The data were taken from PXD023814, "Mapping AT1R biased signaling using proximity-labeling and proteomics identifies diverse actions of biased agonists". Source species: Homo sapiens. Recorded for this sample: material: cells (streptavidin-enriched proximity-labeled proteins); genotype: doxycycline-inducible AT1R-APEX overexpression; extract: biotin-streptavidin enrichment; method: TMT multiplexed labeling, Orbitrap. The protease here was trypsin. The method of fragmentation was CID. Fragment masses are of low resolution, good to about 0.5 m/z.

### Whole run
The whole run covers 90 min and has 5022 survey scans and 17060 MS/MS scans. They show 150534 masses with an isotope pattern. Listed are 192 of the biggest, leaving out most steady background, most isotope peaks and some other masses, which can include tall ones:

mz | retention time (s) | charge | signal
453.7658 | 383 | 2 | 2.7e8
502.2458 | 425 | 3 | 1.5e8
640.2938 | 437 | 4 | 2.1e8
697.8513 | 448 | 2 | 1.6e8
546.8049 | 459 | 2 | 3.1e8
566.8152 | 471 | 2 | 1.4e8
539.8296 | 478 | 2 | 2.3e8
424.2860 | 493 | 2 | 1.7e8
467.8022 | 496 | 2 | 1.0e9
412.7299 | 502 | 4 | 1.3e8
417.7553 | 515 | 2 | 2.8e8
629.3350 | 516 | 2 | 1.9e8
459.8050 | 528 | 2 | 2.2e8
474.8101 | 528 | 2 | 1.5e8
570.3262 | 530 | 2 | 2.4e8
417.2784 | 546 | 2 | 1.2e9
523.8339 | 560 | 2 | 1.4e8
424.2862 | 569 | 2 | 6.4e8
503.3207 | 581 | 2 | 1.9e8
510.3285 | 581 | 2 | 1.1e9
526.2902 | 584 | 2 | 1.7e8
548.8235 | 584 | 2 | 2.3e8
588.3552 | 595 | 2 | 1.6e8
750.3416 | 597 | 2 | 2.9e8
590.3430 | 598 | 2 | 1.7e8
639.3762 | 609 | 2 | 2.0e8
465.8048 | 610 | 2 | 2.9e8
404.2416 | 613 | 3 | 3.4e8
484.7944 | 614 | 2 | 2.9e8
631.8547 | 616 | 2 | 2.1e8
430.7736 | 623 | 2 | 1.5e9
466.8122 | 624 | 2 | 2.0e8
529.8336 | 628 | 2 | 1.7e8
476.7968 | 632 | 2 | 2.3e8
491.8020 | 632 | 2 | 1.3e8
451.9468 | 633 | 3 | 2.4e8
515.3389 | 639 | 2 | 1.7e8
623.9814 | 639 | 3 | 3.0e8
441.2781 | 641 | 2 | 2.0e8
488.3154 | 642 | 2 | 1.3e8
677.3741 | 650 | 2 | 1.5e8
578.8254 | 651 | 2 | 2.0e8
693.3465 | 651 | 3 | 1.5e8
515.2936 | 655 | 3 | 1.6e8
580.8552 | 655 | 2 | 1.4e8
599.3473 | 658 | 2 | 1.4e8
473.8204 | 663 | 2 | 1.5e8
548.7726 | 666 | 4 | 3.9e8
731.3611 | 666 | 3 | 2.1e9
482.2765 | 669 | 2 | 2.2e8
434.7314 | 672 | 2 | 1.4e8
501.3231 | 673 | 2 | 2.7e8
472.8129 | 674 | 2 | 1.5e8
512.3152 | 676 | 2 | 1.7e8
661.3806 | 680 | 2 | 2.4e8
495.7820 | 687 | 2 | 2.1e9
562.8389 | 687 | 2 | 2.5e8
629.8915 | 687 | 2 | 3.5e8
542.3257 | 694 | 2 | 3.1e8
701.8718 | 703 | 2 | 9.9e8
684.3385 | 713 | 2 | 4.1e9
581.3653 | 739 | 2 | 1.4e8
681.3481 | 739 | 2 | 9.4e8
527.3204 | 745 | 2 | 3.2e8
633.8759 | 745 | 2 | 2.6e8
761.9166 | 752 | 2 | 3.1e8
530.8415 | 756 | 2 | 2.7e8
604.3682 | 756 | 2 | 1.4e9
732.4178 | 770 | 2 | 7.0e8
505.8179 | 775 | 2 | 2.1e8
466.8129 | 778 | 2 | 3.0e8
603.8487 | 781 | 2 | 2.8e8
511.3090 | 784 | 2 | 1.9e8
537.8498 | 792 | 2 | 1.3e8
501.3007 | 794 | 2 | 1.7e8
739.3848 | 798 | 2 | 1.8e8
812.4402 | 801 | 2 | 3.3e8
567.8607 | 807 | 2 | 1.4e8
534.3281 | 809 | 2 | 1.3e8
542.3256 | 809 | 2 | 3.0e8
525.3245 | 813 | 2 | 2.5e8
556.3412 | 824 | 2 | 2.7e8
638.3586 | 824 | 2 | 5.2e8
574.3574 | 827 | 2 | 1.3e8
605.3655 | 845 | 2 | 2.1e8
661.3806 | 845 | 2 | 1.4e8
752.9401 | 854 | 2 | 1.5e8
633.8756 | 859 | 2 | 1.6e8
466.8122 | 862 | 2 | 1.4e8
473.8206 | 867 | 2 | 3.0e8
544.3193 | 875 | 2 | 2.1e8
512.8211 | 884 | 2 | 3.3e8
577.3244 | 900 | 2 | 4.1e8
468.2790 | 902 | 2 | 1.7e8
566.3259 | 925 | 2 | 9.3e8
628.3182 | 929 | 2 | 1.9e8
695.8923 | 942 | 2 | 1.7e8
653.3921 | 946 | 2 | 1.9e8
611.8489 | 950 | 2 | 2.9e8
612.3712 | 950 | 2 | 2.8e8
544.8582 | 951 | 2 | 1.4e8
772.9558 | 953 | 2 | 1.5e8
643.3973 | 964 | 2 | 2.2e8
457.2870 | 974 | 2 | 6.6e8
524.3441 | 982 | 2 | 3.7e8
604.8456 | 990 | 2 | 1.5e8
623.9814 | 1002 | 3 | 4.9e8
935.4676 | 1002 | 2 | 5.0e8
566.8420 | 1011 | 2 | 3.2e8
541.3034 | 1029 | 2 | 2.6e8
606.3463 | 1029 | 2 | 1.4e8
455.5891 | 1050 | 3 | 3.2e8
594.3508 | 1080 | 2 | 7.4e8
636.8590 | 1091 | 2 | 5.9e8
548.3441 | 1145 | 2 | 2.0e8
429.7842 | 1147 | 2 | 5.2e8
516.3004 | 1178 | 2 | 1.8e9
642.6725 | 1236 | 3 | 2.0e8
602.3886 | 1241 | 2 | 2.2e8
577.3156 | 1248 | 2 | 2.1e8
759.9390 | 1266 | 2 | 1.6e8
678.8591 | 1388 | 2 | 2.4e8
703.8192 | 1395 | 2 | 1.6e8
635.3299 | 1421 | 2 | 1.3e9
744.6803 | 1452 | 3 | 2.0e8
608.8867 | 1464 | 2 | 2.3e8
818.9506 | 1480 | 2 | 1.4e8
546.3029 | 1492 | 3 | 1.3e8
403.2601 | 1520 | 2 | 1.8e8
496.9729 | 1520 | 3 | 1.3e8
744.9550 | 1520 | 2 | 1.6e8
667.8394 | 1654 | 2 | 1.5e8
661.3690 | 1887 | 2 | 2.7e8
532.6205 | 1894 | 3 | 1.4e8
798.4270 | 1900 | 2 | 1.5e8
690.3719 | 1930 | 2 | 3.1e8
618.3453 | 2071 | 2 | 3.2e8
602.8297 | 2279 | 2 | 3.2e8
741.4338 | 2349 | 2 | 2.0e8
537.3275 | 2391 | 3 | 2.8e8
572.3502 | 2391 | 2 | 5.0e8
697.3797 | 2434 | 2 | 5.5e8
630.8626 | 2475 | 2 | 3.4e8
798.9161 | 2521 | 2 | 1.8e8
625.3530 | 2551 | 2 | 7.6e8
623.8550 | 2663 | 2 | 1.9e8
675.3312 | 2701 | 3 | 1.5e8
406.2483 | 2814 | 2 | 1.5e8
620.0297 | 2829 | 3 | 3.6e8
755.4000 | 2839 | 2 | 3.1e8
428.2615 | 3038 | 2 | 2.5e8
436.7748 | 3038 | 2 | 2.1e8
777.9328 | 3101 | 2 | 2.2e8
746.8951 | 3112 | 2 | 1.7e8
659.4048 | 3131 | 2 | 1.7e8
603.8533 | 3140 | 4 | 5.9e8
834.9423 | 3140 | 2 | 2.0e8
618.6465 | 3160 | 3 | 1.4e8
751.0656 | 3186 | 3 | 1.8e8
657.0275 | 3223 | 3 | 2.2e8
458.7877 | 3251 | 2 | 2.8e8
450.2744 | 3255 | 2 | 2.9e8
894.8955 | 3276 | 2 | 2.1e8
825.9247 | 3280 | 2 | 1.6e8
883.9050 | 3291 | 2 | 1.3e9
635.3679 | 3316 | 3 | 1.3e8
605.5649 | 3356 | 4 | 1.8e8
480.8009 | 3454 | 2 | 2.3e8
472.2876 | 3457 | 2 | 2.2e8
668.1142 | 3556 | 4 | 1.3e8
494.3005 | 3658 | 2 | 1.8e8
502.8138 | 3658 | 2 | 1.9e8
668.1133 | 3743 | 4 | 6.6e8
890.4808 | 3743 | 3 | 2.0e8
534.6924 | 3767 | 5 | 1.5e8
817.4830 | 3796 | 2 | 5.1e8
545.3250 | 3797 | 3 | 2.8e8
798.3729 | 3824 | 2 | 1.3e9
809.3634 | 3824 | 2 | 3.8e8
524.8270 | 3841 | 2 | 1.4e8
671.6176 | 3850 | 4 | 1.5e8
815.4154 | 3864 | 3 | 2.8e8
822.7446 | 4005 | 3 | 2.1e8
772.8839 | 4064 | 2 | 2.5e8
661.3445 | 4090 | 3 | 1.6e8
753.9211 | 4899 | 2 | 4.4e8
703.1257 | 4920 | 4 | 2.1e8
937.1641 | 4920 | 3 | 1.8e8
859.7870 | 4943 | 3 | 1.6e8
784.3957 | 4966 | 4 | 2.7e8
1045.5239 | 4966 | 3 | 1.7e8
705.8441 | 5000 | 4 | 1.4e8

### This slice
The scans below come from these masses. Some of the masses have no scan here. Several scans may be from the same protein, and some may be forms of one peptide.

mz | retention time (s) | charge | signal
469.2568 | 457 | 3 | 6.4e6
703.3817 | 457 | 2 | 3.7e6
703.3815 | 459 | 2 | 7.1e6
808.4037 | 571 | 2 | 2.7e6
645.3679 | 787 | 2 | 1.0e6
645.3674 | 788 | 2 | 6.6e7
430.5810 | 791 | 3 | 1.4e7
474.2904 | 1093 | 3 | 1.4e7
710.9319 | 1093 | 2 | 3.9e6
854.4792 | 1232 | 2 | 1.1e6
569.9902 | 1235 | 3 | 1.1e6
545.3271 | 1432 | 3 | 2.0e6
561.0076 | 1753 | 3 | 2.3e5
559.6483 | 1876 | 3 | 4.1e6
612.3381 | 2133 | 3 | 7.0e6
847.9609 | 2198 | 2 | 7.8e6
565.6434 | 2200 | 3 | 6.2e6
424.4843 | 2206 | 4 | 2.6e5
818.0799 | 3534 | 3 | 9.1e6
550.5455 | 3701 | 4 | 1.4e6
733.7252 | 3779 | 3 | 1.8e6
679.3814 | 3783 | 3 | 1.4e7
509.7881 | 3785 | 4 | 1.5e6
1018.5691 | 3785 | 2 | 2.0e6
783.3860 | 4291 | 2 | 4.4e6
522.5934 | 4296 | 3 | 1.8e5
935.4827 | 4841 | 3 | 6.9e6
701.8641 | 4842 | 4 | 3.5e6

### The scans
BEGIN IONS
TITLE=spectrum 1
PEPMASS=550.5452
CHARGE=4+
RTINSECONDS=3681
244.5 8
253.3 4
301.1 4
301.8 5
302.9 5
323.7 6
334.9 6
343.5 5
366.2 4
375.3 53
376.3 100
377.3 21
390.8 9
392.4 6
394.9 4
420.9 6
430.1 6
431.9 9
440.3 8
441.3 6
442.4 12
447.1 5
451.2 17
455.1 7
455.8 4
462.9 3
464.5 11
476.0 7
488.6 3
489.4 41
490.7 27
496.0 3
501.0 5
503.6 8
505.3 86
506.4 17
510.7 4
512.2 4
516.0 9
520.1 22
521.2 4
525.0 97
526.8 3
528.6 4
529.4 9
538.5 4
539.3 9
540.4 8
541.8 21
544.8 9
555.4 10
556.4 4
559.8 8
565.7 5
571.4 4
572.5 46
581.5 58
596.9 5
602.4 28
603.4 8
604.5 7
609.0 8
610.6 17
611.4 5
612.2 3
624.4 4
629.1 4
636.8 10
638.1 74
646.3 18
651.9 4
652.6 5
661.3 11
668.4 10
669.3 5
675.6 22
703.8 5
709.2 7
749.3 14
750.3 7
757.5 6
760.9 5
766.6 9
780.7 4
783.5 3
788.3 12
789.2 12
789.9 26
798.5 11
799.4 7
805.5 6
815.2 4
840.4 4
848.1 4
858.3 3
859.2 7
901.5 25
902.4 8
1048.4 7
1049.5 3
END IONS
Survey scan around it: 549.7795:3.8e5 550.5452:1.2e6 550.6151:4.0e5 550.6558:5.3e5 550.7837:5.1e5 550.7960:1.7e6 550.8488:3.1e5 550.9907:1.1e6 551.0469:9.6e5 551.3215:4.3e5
Top hit: (tmt)-VILLDGSEYTC(cam)DVEK(tmt)
Certainty: near certain, 99%
Protein: Band 4.1-like protein 3 (EPB41L3, Q9Y2J2)
Matched peaks: y1 (376.3), y1 13C (377.3), b2 (442.4), b7(2+) (464.5), y6(2+) (490.7), y2 (505.3), y2 13C (506.4), b3 (555.4), b3 13C (556.4), y7(2+) (572.5), b9(2+) (610.6), y8(2+) (636.8), b10(2+) (661.3), b4 (668.4), b4 13C (669.3), y11(2+) (766.6), b5 (783.5), b12(2+) (798.5), b6 (840.4)

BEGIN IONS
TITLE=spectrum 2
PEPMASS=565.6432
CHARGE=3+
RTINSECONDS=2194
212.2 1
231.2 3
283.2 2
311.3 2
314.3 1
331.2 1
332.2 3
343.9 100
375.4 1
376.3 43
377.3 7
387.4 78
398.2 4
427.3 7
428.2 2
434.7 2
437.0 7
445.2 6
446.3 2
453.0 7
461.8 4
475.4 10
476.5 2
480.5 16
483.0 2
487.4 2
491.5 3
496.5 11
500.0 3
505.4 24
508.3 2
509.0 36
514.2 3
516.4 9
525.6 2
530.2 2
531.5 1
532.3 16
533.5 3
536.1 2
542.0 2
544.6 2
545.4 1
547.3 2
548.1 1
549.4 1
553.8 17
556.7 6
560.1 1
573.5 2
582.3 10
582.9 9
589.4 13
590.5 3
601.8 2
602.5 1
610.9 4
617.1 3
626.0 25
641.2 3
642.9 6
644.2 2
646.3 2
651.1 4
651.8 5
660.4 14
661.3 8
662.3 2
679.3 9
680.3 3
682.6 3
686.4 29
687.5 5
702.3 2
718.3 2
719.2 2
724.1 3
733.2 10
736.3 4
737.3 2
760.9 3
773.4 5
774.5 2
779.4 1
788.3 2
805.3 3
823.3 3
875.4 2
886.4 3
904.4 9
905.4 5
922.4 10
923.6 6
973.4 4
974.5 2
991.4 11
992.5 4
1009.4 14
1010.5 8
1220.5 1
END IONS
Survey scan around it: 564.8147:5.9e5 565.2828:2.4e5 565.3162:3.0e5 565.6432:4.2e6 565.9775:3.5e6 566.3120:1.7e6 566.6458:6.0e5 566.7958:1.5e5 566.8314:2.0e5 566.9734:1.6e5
Top hit: TETISFGSVSPGGVK(tmt)
Certainty: near certain, 99%
Protein: Band 4.1-like protein 3 (EPB41L3, Q9Y2J2)
Matched peaks: b2 (231.2), b3 (332.2), y5(2+) (343.9), y1 (376.3), y1 13C (377.3), y6(2+) (387.4), b4-H2O (427.3), b4-H2O 13C (428.2), y7(2+) (437.0), b4 (445.2), b4 13C (446.3), b9(2+) (461.8), y2 (475.4), y2 13C (476.5), y8(2+) (480.5), b10-H2O(2+) (496.5), b10(2+) (505.4), y9(2+) (509.0), b5-H2O (514.2), y3 (532.3), b11(2+) (553.8), b12(2+) or y10(2+) (582.3), y4 (589.4), y4 13C (590.5), b13-H2O(2+) (601.8), b13(2+) (610.9), y11(2+) (626.0), b14(2+) (660.4), b6 (679.3), b6 13C (680.3), y5 (686.4), y5 13C (687.5), y13(2+) (733.2), b7 (736.3), b7 13C (737.3), y6 (773.4), y6 13C (774.5), b8-H2O (805.3), b8 (823.3), b9-H2O (904.4), b9-H2O 13C (905.4), b9 (922.4), b9 13C (923.6), b10-H2O (991.4), b10-H2O 13C (992.5), b10 (1009.4), b10 13C (1010.5), b13 (1220.5)

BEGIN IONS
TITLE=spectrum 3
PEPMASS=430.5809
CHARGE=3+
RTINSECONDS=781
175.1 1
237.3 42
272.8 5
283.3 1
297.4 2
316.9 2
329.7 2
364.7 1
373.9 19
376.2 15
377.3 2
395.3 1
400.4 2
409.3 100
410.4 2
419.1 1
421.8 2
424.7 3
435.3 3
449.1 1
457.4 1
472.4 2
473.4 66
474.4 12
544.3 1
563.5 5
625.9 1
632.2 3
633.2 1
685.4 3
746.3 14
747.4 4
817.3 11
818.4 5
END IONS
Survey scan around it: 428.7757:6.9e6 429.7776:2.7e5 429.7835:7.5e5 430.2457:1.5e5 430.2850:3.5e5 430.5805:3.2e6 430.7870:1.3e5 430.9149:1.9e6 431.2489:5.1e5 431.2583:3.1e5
Top hit: (tmt)-VDGMNAPK(tmt)
Certainty: near certain, 99%
Protein: Eukaryotic translation initiation factor 4B (EIF4B, P23588)
Matched peaks: y2(2+) (237.3), y3(2+) (272.8), b4(2+) (316.9), y4(2+) (329.7), b5(2+) (373.9), y1 (376.2), y1 13C (377.3), b6(2+) (409.3), precursor-H2O(3+) (424.7), y2 (473.4), y2 13C (474.4), b4 (632.2), b4 13C (633.2), b5 (746.3), b5 13C (747.4), b6 (817.3), b6 13C (818.4)

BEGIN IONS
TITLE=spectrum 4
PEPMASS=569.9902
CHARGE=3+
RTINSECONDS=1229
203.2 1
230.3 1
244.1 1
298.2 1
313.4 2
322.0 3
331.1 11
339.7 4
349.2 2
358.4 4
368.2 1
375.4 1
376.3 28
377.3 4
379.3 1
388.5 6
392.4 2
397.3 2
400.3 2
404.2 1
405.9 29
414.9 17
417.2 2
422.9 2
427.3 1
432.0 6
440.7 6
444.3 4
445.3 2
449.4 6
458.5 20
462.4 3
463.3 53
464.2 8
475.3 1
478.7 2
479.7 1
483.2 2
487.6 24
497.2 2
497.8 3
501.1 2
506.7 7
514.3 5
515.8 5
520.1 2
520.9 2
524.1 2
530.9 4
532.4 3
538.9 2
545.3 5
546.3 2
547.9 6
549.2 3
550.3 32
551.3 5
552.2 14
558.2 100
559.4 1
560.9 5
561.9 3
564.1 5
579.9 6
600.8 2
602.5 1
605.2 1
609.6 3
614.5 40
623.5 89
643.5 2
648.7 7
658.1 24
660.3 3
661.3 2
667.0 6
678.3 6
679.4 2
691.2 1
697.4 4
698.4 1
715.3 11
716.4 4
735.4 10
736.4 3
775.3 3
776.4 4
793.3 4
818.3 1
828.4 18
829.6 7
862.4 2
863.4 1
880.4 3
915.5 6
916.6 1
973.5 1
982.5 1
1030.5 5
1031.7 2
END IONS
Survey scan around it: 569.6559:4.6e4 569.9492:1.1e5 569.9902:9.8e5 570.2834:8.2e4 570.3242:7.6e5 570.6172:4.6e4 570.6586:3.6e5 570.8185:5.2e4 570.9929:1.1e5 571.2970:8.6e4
Top hit: (tmt)-SSPLTLSDQSSK(tmt)
Certainty: near certain, 99%
Protein: Long-chain-fatty-acid--CoA ligase 4 (ACSL4, O60488)
Matched peaks: y1 (376.3), y1 13C (377.3), b6-H2O(2+) (405.9), b6(2+) (414.9), y6(2+) (440.7), b7(2+) (458.5), y2 (463.3), y2 13C (464.2), b8(2+) (515.8), y8(2+) (547.9), y3 (550.3), y3 13C (551.3), b10-H2O(2+) (614.5), b10(2+) (623.5), b11-H2O(2+) (658.1), y4 (678.3), y4 13C (679.4), b5-H2O (697.4), b5-H2O 13C (698.4), b5 (715.3), b5 13C (716.4), y5 (793.3), b6 (828.4), b6 13C (829.6), y6 (880.4), b7 (915.5), b7 13C (916.6), b8 (1030.5), b8 13C (1031.7)

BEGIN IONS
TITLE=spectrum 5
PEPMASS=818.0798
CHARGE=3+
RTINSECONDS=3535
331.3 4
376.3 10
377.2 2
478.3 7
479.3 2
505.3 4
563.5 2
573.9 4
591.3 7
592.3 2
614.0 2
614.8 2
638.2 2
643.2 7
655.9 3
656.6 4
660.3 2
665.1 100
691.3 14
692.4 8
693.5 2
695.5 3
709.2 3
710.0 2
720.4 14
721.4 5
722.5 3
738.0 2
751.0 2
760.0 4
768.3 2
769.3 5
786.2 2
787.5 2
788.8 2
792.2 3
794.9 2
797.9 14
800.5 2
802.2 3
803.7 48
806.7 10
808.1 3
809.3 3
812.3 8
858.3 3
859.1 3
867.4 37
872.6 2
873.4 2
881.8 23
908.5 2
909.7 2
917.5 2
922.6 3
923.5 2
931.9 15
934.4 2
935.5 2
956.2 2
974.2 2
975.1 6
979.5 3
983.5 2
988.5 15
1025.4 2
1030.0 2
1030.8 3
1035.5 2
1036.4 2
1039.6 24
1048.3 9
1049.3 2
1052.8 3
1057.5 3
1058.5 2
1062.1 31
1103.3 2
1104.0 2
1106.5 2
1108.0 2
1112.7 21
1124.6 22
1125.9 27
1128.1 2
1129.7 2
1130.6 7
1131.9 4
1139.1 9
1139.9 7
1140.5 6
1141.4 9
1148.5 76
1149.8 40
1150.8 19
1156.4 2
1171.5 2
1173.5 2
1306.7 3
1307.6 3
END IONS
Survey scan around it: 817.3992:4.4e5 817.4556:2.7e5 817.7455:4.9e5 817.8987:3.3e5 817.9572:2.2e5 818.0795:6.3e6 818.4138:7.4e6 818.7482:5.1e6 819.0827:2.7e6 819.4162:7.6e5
Top hit: no confident match

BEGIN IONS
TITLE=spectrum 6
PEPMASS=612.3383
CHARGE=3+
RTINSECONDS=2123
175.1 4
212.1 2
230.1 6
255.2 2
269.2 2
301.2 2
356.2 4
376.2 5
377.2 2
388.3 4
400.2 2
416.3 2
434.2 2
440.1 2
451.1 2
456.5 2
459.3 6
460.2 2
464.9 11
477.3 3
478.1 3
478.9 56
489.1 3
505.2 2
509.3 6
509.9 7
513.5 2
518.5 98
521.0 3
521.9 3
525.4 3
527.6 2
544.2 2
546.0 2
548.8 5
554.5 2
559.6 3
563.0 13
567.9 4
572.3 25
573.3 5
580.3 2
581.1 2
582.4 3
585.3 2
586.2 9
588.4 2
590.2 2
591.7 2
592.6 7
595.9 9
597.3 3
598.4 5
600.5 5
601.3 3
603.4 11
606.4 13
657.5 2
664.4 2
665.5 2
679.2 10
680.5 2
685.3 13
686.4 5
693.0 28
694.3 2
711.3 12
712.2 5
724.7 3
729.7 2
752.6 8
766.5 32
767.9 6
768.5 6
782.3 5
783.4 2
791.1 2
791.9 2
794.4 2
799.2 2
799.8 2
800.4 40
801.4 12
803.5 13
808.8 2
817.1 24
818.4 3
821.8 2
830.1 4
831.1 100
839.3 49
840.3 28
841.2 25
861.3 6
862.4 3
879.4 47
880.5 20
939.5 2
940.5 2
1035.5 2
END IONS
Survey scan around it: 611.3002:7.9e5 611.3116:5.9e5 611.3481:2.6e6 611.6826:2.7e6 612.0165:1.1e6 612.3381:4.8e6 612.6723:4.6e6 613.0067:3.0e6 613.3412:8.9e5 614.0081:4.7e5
Top hit: (tmt)-ASALIDRPAPYFER
Certainty: near certain, 99%
Protein: Band 4.1-like protein 3 (EPB41L3, Q9Y2J2)
Matched peaks: y1 (175.1), b2 (388.3), y7(2+) (440.1), y3 (451.1), b3 (459.3), b3 13C (460.2), b7(2+) (478.9), y8(2+) (518.5), b9(2+) (563.0), b4 (572.3), b4 13C (573.3), precursor-H2O(3+) (606.4), b5 (685.3), b5 13C (686.4), b11(2+) (693.0), y5 (711.3), y5 13C (712.2), b12(2+) (766.5), y13(2+) (767.9), y6 (782.3), y6 13C (783.4), b6 (800.4), b6 13C (801.4), b13(2+) (831.1), y7 (879.4), y7 13C (880.5), b7-NH3 (939.5), b7-NH3 13C (940.5)

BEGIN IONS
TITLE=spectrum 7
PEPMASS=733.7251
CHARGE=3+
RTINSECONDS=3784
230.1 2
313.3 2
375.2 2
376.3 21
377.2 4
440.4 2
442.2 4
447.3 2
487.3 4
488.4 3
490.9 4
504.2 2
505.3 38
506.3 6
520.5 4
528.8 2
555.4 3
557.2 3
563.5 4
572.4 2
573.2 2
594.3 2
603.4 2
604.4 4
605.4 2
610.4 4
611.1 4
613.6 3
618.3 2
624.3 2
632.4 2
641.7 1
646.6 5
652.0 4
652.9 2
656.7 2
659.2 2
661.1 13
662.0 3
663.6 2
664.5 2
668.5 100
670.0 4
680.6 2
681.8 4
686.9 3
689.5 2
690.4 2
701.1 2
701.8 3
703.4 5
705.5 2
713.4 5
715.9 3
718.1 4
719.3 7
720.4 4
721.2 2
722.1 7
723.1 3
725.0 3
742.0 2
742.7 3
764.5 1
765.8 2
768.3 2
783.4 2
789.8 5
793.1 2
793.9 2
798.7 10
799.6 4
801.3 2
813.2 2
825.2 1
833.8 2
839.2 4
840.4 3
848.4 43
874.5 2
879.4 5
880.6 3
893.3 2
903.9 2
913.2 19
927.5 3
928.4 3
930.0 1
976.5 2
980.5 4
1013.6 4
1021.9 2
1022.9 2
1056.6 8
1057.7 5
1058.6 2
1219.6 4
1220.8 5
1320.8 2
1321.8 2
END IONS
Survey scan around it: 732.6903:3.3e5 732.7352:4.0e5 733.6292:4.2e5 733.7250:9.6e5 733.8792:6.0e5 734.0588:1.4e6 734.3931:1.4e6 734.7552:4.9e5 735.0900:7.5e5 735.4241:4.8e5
Same neutral mass as scan 1, in a different charge state, but 2 min later. Shared peaks include that scan's b3, b4, b9(2+), b10(2+), b12(2+), y1 and y2.
Top hit: (tmt)-VILLDGSEYTC(cam)DVEK(tmt)
Certainty: near certain, 99%
Protein: Band 4.1-like protein 3 (EPB41L3, Q9Y2J2)
Matched peaks: y1 (376.3), y1 13C (377.2), y2 (505.3), y2 13C (506.3), b8(2+) (528.8), b3 (555.4), y3 (604.4), b9(2+) (610.4), b10(2+) (661.1), b4 (668.5), b12(2+) (798.7), b13(2+) (848.4), y6 (980.5), b8 (1056.6), b8 13C (1057.7), b10 (1320.8), b10 13C (1321.8)

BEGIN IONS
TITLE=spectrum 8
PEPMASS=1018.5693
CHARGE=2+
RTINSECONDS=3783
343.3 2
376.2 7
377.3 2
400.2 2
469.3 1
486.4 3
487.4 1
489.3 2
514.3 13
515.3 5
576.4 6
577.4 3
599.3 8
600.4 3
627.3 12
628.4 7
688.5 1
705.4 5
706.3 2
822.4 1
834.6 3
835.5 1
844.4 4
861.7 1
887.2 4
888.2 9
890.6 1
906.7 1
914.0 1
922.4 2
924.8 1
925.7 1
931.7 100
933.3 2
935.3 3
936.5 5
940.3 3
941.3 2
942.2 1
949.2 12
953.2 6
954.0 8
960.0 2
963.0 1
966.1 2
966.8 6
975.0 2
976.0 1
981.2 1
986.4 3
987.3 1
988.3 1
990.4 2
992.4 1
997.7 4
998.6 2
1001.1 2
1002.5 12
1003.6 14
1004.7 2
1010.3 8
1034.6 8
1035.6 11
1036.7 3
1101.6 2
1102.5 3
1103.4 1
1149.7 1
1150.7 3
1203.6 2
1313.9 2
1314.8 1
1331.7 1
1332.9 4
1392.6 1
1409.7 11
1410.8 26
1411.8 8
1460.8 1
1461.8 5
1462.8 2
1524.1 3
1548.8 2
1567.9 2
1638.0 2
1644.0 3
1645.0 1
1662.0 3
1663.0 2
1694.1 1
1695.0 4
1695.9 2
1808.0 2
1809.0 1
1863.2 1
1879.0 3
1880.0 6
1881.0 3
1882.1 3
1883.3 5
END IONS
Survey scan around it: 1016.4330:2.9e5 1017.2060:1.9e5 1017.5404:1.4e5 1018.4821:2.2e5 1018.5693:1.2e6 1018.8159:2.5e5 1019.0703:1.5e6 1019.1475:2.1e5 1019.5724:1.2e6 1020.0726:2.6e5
Top hit: (tmt)-LGNLPYDVTEESIK(tmt)
Certainty: near certain, 99%
Protein: Eukaryotic translation initiation factor 4B (EIF4B, P23588)
Matched peaks: y1 (376.2), y1 13C (377.3), a3 (486.4), y2 (489.3), b3 (514.3), b3 13C (515.3), y3 (576.4), y3 13C (577.4), a4 (599.3), b4 (627.3), b4 13C (628.4), y4 (705.4), y5 (834.6), y5 13C (835.5), b7 (1002.5), precursor-NH3(2+) (1010.3), y7 (1034.6), b8 (1101.6), b10 (1331.7), y10 (1409.7)

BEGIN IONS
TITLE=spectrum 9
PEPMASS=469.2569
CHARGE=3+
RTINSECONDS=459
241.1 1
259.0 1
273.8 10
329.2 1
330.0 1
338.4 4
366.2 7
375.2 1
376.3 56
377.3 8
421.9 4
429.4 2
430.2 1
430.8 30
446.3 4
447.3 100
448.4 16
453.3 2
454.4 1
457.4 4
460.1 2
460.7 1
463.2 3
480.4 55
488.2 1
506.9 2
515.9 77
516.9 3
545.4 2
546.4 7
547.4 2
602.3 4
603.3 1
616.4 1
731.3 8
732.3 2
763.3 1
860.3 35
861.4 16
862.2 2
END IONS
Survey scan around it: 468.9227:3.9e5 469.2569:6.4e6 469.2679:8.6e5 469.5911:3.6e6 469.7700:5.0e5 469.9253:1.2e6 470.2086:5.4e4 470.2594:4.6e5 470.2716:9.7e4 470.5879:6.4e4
Top hit: (tmt)-EEGGEEVAK(tmt)
Certainty: near certain, 99%
Protein: Band 4.1-like protein 3 (EPB41L3, Q9Y2J2)
Matched peaks: y3(2+) (273.8), y4(2+) (338.4), b5(2+) (366.2), y1 (376.3), y1 13C (377.3), b6-H2O(2+) (421.9), y2-H2O (429.4), b6(2+) (430.8), y2 (447.3), y2 13C (448.4), precursor-H2O(3+) (463.2), b7(2+) (480.4), b8-H2O(2+) (506.9), b8(2+) (515.9), b3 (545.4), y3 (546.4), y3 13C (547.4), b4 (602.3), b4 13C (603.3), b5 (731.3), b5 13C (732.3), b6 (860.3), b6 13C (861.4)

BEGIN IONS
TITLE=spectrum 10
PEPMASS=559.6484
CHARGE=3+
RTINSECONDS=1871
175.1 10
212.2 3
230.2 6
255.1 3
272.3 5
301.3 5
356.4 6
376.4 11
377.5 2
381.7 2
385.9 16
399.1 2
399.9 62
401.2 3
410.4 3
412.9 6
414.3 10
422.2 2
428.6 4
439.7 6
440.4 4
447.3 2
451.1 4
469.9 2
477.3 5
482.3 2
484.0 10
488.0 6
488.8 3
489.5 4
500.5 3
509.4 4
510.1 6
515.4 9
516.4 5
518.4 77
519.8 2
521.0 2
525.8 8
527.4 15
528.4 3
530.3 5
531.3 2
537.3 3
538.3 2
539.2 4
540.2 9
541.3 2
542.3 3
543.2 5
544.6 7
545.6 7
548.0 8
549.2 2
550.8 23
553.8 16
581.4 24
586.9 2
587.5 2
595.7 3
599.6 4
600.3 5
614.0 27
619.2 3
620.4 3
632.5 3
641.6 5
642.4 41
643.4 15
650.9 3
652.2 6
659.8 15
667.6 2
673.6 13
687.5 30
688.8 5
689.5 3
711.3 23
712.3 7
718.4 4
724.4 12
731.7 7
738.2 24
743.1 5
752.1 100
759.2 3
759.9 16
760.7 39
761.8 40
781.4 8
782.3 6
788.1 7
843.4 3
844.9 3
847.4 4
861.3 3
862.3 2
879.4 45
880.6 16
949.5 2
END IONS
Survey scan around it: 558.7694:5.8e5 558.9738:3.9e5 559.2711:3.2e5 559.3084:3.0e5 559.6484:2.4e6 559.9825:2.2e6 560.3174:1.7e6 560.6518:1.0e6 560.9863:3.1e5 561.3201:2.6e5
Compared with scan 6, this peptide measures about 158.07 Da lighter. Recurring here: that scan's y1, y3, y5, y7 and y8(2+). Shifted by that mass, divided by the ion's charge: that scan's b4 to 414.3 (b2 here), b5 to 527.4 (b3 here), b6 to 642.4 (b4 here), b7(2+) to 399.9 (b5(2+) here), b9(2+) to 484.0 (b7(2+) here).
Top hit: (tmt)-ALIDRPAPYFER
Certainty: near certain, 99%
Protein: Band 4.1-like protein 3 (EPB41L3, Q9Y2J2)
Matched peaks: y1 (175.1), b5(2+) (399.9), b2 (414.3), y3 (451.1), b7(2+) (484.0), y8(2+) (518.4), b3 (527.4), b3 13C (528.4), precursor-H2O(3+) (553.8), b9(2+) (614.0), b4 (642.4), b4 13C (643.4), b10(2+) (687.5), y5 (711.3), y5 13C (712.3), b11(2+) (752.1), b5-NH3 (781.4), y7 (879.4), y7 13C (880.6)

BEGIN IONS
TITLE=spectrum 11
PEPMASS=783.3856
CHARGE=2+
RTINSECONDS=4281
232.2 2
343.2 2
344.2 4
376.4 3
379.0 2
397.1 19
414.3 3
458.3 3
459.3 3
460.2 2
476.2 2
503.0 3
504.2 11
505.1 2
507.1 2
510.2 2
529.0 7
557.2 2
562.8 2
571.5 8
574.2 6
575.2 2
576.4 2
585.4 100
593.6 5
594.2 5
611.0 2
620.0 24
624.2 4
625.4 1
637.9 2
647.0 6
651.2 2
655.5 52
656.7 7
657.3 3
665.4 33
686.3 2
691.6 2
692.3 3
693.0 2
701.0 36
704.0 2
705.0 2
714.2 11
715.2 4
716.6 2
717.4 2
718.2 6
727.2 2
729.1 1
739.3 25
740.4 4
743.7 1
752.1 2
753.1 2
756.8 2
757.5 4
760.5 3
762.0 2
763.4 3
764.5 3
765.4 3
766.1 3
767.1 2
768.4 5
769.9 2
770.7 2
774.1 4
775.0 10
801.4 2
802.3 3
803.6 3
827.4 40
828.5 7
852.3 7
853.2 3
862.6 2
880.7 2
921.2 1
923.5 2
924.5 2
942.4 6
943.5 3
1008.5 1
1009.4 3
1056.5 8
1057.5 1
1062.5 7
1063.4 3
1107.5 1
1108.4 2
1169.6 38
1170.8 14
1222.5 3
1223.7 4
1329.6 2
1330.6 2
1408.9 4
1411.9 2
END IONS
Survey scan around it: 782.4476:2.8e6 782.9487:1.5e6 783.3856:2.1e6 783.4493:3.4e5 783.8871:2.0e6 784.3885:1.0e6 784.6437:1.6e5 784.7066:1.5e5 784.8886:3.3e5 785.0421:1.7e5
Top hit: (tmt)-NC(cam)PLIDNIC(cam)AF
Certainty: near certain, 99%
Protein: Long-chain-fatty-acid--CoA ligase 4 (ACSL4, O60488)
Matched peaks: b1 (344.2), y3 (397.1), b2 (504.2), b2 13C (505.1), y4 (510.2), y5 (624.2), y5 13C (625.4), b4 (714.2), b4 13C (715.2), y6 (739.3), y6 13C (740.4), b5 (827.4), b5 13C (828.5), y7 (852.3), y7 13C (853.2), b6 (942.4), b6 13C (943.5), b7 (1056.5), b7 13C (1057.5), y9 (1062.5), y9 13C (1063.4), b8 (1169.6), b8 13C (1170.8), y10 (1222.5), b9 (1329.6), b9 13C (1330.6)

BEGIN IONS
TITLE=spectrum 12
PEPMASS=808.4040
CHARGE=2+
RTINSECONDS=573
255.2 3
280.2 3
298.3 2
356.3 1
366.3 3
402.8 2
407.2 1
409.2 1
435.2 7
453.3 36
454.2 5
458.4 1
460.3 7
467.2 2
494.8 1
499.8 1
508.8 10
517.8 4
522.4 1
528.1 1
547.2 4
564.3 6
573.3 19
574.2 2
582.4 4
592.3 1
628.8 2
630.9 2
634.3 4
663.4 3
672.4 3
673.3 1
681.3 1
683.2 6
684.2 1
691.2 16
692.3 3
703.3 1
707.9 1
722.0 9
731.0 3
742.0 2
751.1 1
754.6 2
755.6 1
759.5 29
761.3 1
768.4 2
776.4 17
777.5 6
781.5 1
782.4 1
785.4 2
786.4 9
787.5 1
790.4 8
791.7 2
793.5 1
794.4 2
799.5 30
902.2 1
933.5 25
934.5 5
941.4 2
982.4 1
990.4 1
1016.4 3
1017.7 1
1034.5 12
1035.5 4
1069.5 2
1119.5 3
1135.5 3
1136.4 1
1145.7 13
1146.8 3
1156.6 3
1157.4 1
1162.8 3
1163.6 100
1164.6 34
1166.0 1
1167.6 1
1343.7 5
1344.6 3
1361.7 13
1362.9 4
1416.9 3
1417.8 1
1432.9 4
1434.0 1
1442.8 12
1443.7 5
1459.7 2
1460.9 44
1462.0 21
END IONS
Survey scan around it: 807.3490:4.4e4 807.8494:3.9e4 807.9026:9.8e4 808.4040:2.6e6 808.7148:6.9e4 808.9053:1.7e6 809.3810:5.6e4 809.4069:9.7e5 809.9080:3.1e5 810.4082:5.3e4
Top hit: (tmt)-TESSGIETEPTVH
Certainty: near certain, 99%
Protein: Band 4.1-like protein 3 (EPB41L3, Q9Y2J2)
Matched peaks: y2 (255.2), y4-H2O (435.2), y4 (453.3), y4 13C (454.2), b2 (460.3), b3 (547.2), y5-H2O (564.3), y5 (582.4), b4 (634.3), a5 (663.4), y6 (683.2), y6 13C (684.2), b5 (691.2), b5 13C (692.3), a6 (776.4), b6-H2O (786.4), b6-H2O 13C (787.5), precursor-H2O(2+) (799.5), b7 (933.5), b7 13C (934.5), b8 (1034.5), b8 13C (1035.5), b9-H2O (1145.7), b9-H2O 13C (1146.8), y11 (1156.6), b9 (1163.6), b9 13C (1164.6), b11-H2O (1343.7), b11-H2O 13C (1344.6), b11 (1361.7), b11 13C (1362.9), a12 (1432.9), b12-H2O (1442.8), b12 (1460.9), b12 13C (1462.0)

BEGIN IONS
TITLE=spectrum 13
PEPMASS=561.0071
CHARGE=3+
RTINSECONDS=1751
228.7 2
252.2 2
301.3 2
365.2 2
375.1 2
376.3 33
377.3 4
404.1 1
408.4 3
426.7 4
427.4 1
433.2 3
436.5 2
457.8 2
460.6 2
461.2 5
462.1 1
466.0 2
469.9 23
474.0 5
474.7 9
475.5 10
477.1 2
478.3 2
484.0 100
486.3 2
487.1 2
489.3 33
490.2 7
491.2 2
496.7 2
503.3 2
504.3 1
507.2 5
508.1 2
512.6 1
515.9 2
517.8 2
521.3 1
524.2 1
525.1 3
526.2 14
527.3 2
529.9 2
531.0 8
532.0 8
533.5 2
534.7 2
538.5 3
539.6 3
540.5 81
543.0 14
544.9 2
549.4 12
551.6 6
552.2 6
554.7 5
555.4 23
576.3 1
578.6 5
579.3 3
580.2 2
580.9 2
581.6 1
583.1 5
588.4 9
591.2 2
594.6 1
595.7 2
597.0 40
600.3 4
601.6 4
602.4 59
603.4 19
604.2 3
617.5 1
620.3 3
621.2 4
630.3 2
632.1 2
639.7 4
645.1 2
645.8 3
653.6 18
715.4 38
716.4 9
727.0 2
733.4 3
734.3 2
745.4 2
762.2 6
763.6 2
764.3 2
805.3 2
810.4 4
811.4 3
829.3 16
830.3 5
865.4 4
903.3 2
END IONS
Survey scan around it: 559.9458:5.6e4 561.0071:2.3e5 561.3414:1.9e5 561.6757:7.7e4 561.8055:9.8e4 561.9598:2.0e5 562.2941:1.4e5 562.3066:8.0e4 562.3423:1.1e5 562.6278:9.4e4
Top hit: (tmt)-AAVEDNHLLIK(tmt)
Certainty: very likely, 90%
Not ruled out: (tmt)-NEEILHLNLK(tmt) (long shot, 5%)
Another sequence also explains some of the peaks.
Protein: 2-5A-dependent ribonuclease (RNASEL, Q05823)
Matched peaks for the first candidate: y1 (376.3), y1 13C (377.3), y6(2+) or b7(2+) (484.0), y2 (489.3), y2 13C (490.2), b8(2+) (540.5), precursor-H2O(3+) (555.4), b9(2+) (597.0), b4 (600.3), y3 (602.4), y3 13C (603.4), b10(2+) (653.6), y4 or b5 (715.4), b6 (829.3), b6 13C (830.3)

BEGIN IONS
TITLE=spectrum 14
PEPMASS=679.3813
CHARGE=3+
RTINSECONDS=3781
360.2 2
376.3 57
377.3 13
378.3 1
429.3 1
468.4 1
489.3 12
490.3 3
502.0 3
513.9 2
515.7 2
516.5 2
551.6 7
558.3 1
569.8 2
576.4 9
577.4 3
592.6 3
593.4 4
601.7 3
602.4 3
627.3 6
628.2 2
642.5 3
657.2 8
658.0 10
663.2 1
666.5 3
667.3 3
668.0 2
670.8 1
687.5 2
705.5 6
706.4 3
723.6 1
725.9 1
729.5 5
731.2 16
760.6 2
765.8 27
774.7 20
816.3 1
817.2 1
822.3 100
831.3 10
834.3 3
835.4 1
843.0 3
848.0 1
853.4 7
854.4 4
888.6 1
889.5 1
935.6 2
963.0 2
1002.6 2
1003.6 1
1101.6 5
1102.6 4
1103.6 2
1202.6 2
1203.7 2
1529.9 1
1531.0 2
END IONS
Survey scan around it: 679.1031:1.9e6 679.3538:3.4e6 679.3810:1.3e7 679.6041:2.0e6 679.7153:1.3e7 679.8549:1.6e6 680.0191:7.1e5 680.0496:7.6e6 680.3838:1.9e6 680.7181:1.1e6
The same neutral mass as scan 8, in a different charge state and at about the same time. The peaks in common include that scan's b4, b8, y1, y2 and y3.
Top hit: (tmt)-LGNLPYDVTEESIK(tmt)
Certainty: near certain, 99%
Protein: Eukaryotic translation initiation factor 4B (EIF4B, P23588)
Matched peaks: y1 (376.3), y1 13C (377.3), y2 (489.3), y2 13C (490.3), b7(2+) (502.0), y3 (576.4), y3 13C (577.4), b9(2+) (601.7), b4 (627.3), b4 13C (628.2), b10(2+) (666.5), y4-H2O (687.5), b11(2+) (731.2), b12-H2O(2+) or b12-NH3(2+) (765.8), b12(2+) (774.7), b13-H2O(2+) (822.3), b13(2+) (831.3), b8 (1101.6), b8 13C (1102.6)

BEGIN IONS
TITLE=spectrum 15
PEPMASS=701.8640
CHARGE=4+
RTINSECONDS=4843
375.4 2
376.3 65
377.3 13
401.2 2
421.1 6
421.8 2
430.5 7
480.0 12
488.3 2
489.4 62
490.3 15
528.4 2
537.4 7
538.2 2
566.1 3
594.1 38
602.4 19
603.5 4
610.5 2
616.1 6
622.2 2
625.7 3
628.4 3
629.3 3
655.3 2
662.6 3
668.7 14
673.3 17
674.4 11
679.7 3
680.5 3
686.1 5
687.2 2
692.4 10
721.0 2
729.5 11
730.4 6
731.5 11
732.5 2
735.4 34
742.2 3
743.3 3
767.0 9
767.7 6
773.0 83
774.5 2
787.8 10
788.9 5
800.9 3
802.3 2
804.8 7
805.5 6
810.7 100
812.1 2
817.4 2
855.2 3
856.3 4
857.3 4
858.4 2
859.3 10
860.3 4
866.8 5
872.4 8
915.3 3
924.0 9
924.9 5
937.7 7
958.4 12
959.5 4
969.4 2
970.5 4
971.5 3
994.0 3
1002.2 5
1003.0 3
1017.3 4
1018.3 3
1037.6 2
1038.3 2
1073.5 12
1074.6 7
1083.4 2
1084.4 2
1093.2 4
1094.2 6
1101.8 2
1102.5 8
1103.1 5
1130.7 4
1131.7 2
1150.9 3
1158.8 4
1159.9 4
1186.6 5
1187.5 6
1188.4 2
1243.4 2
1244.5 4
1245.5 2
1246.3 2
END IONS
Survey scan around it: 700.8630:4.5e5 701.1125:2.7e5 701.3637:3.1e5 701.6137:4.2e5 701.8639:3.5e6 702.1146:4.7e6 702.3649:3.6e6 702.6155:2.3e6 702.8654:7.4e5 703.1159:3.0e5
Top hit: (tmt)-GVEGTWVDIC(cam)NNPAMEAEILK(tmt)
Certainty: near certain, 99%
Protein: Long-chain-fatty-acid--CoA ligase 4 (ACSL4, O60488)
Matched peaks: y1 (376.3), y1 13C (377.3), b7(2+) (480.0), y2 (489.4), y2 13C (490.3), y3 (602.4), y3 13C (603.5), b5 (673.3), y4 (731.5), y4 13C (732.5), b12(2+) (787.8), b6 (859.3), b6 13C (860.3), y14(2+) (924.0), b7 (958.4), b7 13C (959.5), b8 (1073.5), b8 13C (1074.6), b18(2+) (1102.5), b9 (1186.6)

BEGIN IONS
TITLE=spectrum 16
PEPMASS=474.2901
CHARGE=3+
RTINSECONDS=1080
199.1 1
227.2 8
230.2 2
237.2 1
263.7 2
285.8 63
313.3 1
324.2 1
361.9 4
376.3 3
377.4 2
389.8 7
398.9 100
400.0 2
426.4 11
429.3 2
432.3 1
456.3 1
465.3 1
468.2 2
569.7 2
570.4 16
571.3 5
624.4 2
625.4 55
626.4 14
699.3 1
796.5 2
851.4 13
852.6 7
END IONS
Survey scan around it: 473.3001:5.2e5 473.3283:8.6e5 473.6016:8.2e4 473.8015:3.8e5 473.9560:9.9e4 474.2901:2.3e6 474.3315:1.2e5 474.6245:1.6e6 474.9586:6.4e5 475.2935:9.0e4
Top hit: (tmt)-AGAPVPEPPK(tmt)
Certainty: near certain, 99%
Protein: Band 4.1-like protein 3 (EPB41L3, Q9Y2J2)
Matched peaks: b4(2+) (263.7), y3(2+) (285.8), b6(2+) (361.9), y1 (376.3), y5-H2O(2+) (389.8), y5(2+) (398.9), b7(2+) (426.4), b3 (429.3), precursor-H2O(3+) (468.2), y3 (570.4), y3 13C (571.3), b5 (625.4), b5 13C (626.4), y5 (796.5), b7 (851.4), b7 13C (852.6)

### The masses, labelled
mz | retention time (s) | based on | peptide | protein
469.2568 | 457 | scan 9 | (tmt)-EEGGEEVAK(tmt) | EPB41L3
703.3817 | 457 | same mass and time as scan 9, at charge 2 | (tmt)-EEGGEEVAK(tmt) | EPB41L3
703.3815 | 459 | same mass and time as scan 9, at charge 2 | (tmt)-EEGGEEVAK(tmt) | EPB41L3
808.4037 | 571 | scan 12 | (tmt)-TESSGIETEPTVH | EPB41L3
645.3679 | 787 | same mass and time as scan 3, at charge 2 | (tmt)-VDGMNAPK(tmt) | EIF4B
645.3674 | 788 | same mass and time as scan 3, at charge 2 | (tmt)-VDGMNAPK(tmt) | EIF4B
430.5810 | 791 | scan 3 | (tmt)-VDGMNAPK(tmt) | EIF4B
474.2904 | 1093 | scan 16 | (tmt)-AGAPVPEPPK(tmt) | EPB41L3
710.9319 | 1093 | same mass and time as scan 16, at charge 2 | (tmt)-AGAPVPEPPK(tmt) | EPB41L3
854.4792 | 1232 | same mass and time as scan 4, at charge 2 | (tmt)-SSPLTLSDQSSK(tmt) | ACSL4
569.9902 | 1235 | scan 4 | (tmt)-SSPLTLSDQSSK(tmt) | ACSL4
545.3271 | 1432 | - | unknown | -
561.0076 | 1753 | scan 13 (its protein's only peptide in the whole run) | (tmt)-AAVEDNHLLIK(tmt) | RNASEL (rests on one peptide)
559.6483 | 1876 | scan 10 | (tmt)-ALIDRPAPYFER | EPB41L3
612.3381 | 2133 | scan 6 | (tmt)-ASALIDRPAPYFER | EPB41L3
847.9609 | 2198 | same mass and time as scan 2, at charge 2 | TETISFGSVSPGGVK(tmt) | EPB41L3
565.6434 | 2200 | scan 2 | TETISFGSVSPGGVK(tmt) | EPB41L3
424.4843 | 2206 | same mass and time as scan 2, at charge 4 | TETISFGSVSPGGVK(tmt) | EPB41L3
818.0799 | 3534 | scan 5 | unknown | -
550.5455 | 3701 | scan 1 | (tmt)-VILLDGSEYTC(cam)DVEK(tmt) | EPB41L3
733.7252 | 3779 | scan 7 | (tmt)-VILLDGSEYTC(cam)DVEK(tmt) | EPB41L3
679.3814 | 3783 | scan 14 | (tmt)-LGNLPYDVTEESIK(tmt) | EIF4B
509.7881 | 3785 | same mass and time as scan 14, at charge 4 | (tmt)-LGNLPYDVTEESIK(tmt) | EIF4B
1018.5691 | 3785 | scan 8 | (tmt)-LGNLPYDVTEESIK(tmt) | EIF4B
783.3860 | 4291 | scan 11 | (tmt)-NC(cam)PLIDNIC(cam)AF | ACSL4
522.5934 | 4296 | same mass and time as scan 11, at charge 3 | (tmt)-NC(cam)PLIDNIC(cam)AF | ACSL4
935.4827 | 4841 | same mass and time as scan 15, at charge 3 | (tmt)-GVEGTWVDIC(cam)NNPAMEAEILK(tmt) | ACSL4
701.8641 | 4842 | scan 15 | (tmt)-GVEGTWVDIC(cam)NNPAMEAEILK(tmt) | ACSL4

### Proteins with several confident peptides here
- Scans 1, 2, 6, 7, 9, 10, 12 and 16: 7 peptides of Band 4.1-like protein 3 (EPB41L3, Q9Y2J2). These scans cover residues 29-38, 114-128, 419-432, 830-842, 903-911 and 953-967 of its 1087 residues.
- Scans 3, 8 and 14: 2 peptides of Eukaryotic translation initiation factor 4B (EIF4B, P23588). These scans cover residues 100-113 and 530-537 of its 611 residues.
- Scans 4, 11 and 15: 3 peptides of Long-chain-fatty-acid--CoA ligase 4 (ACSL4, O60488). These scans cover residues 343-354, 594-604 and 631-651 of its 711 residues.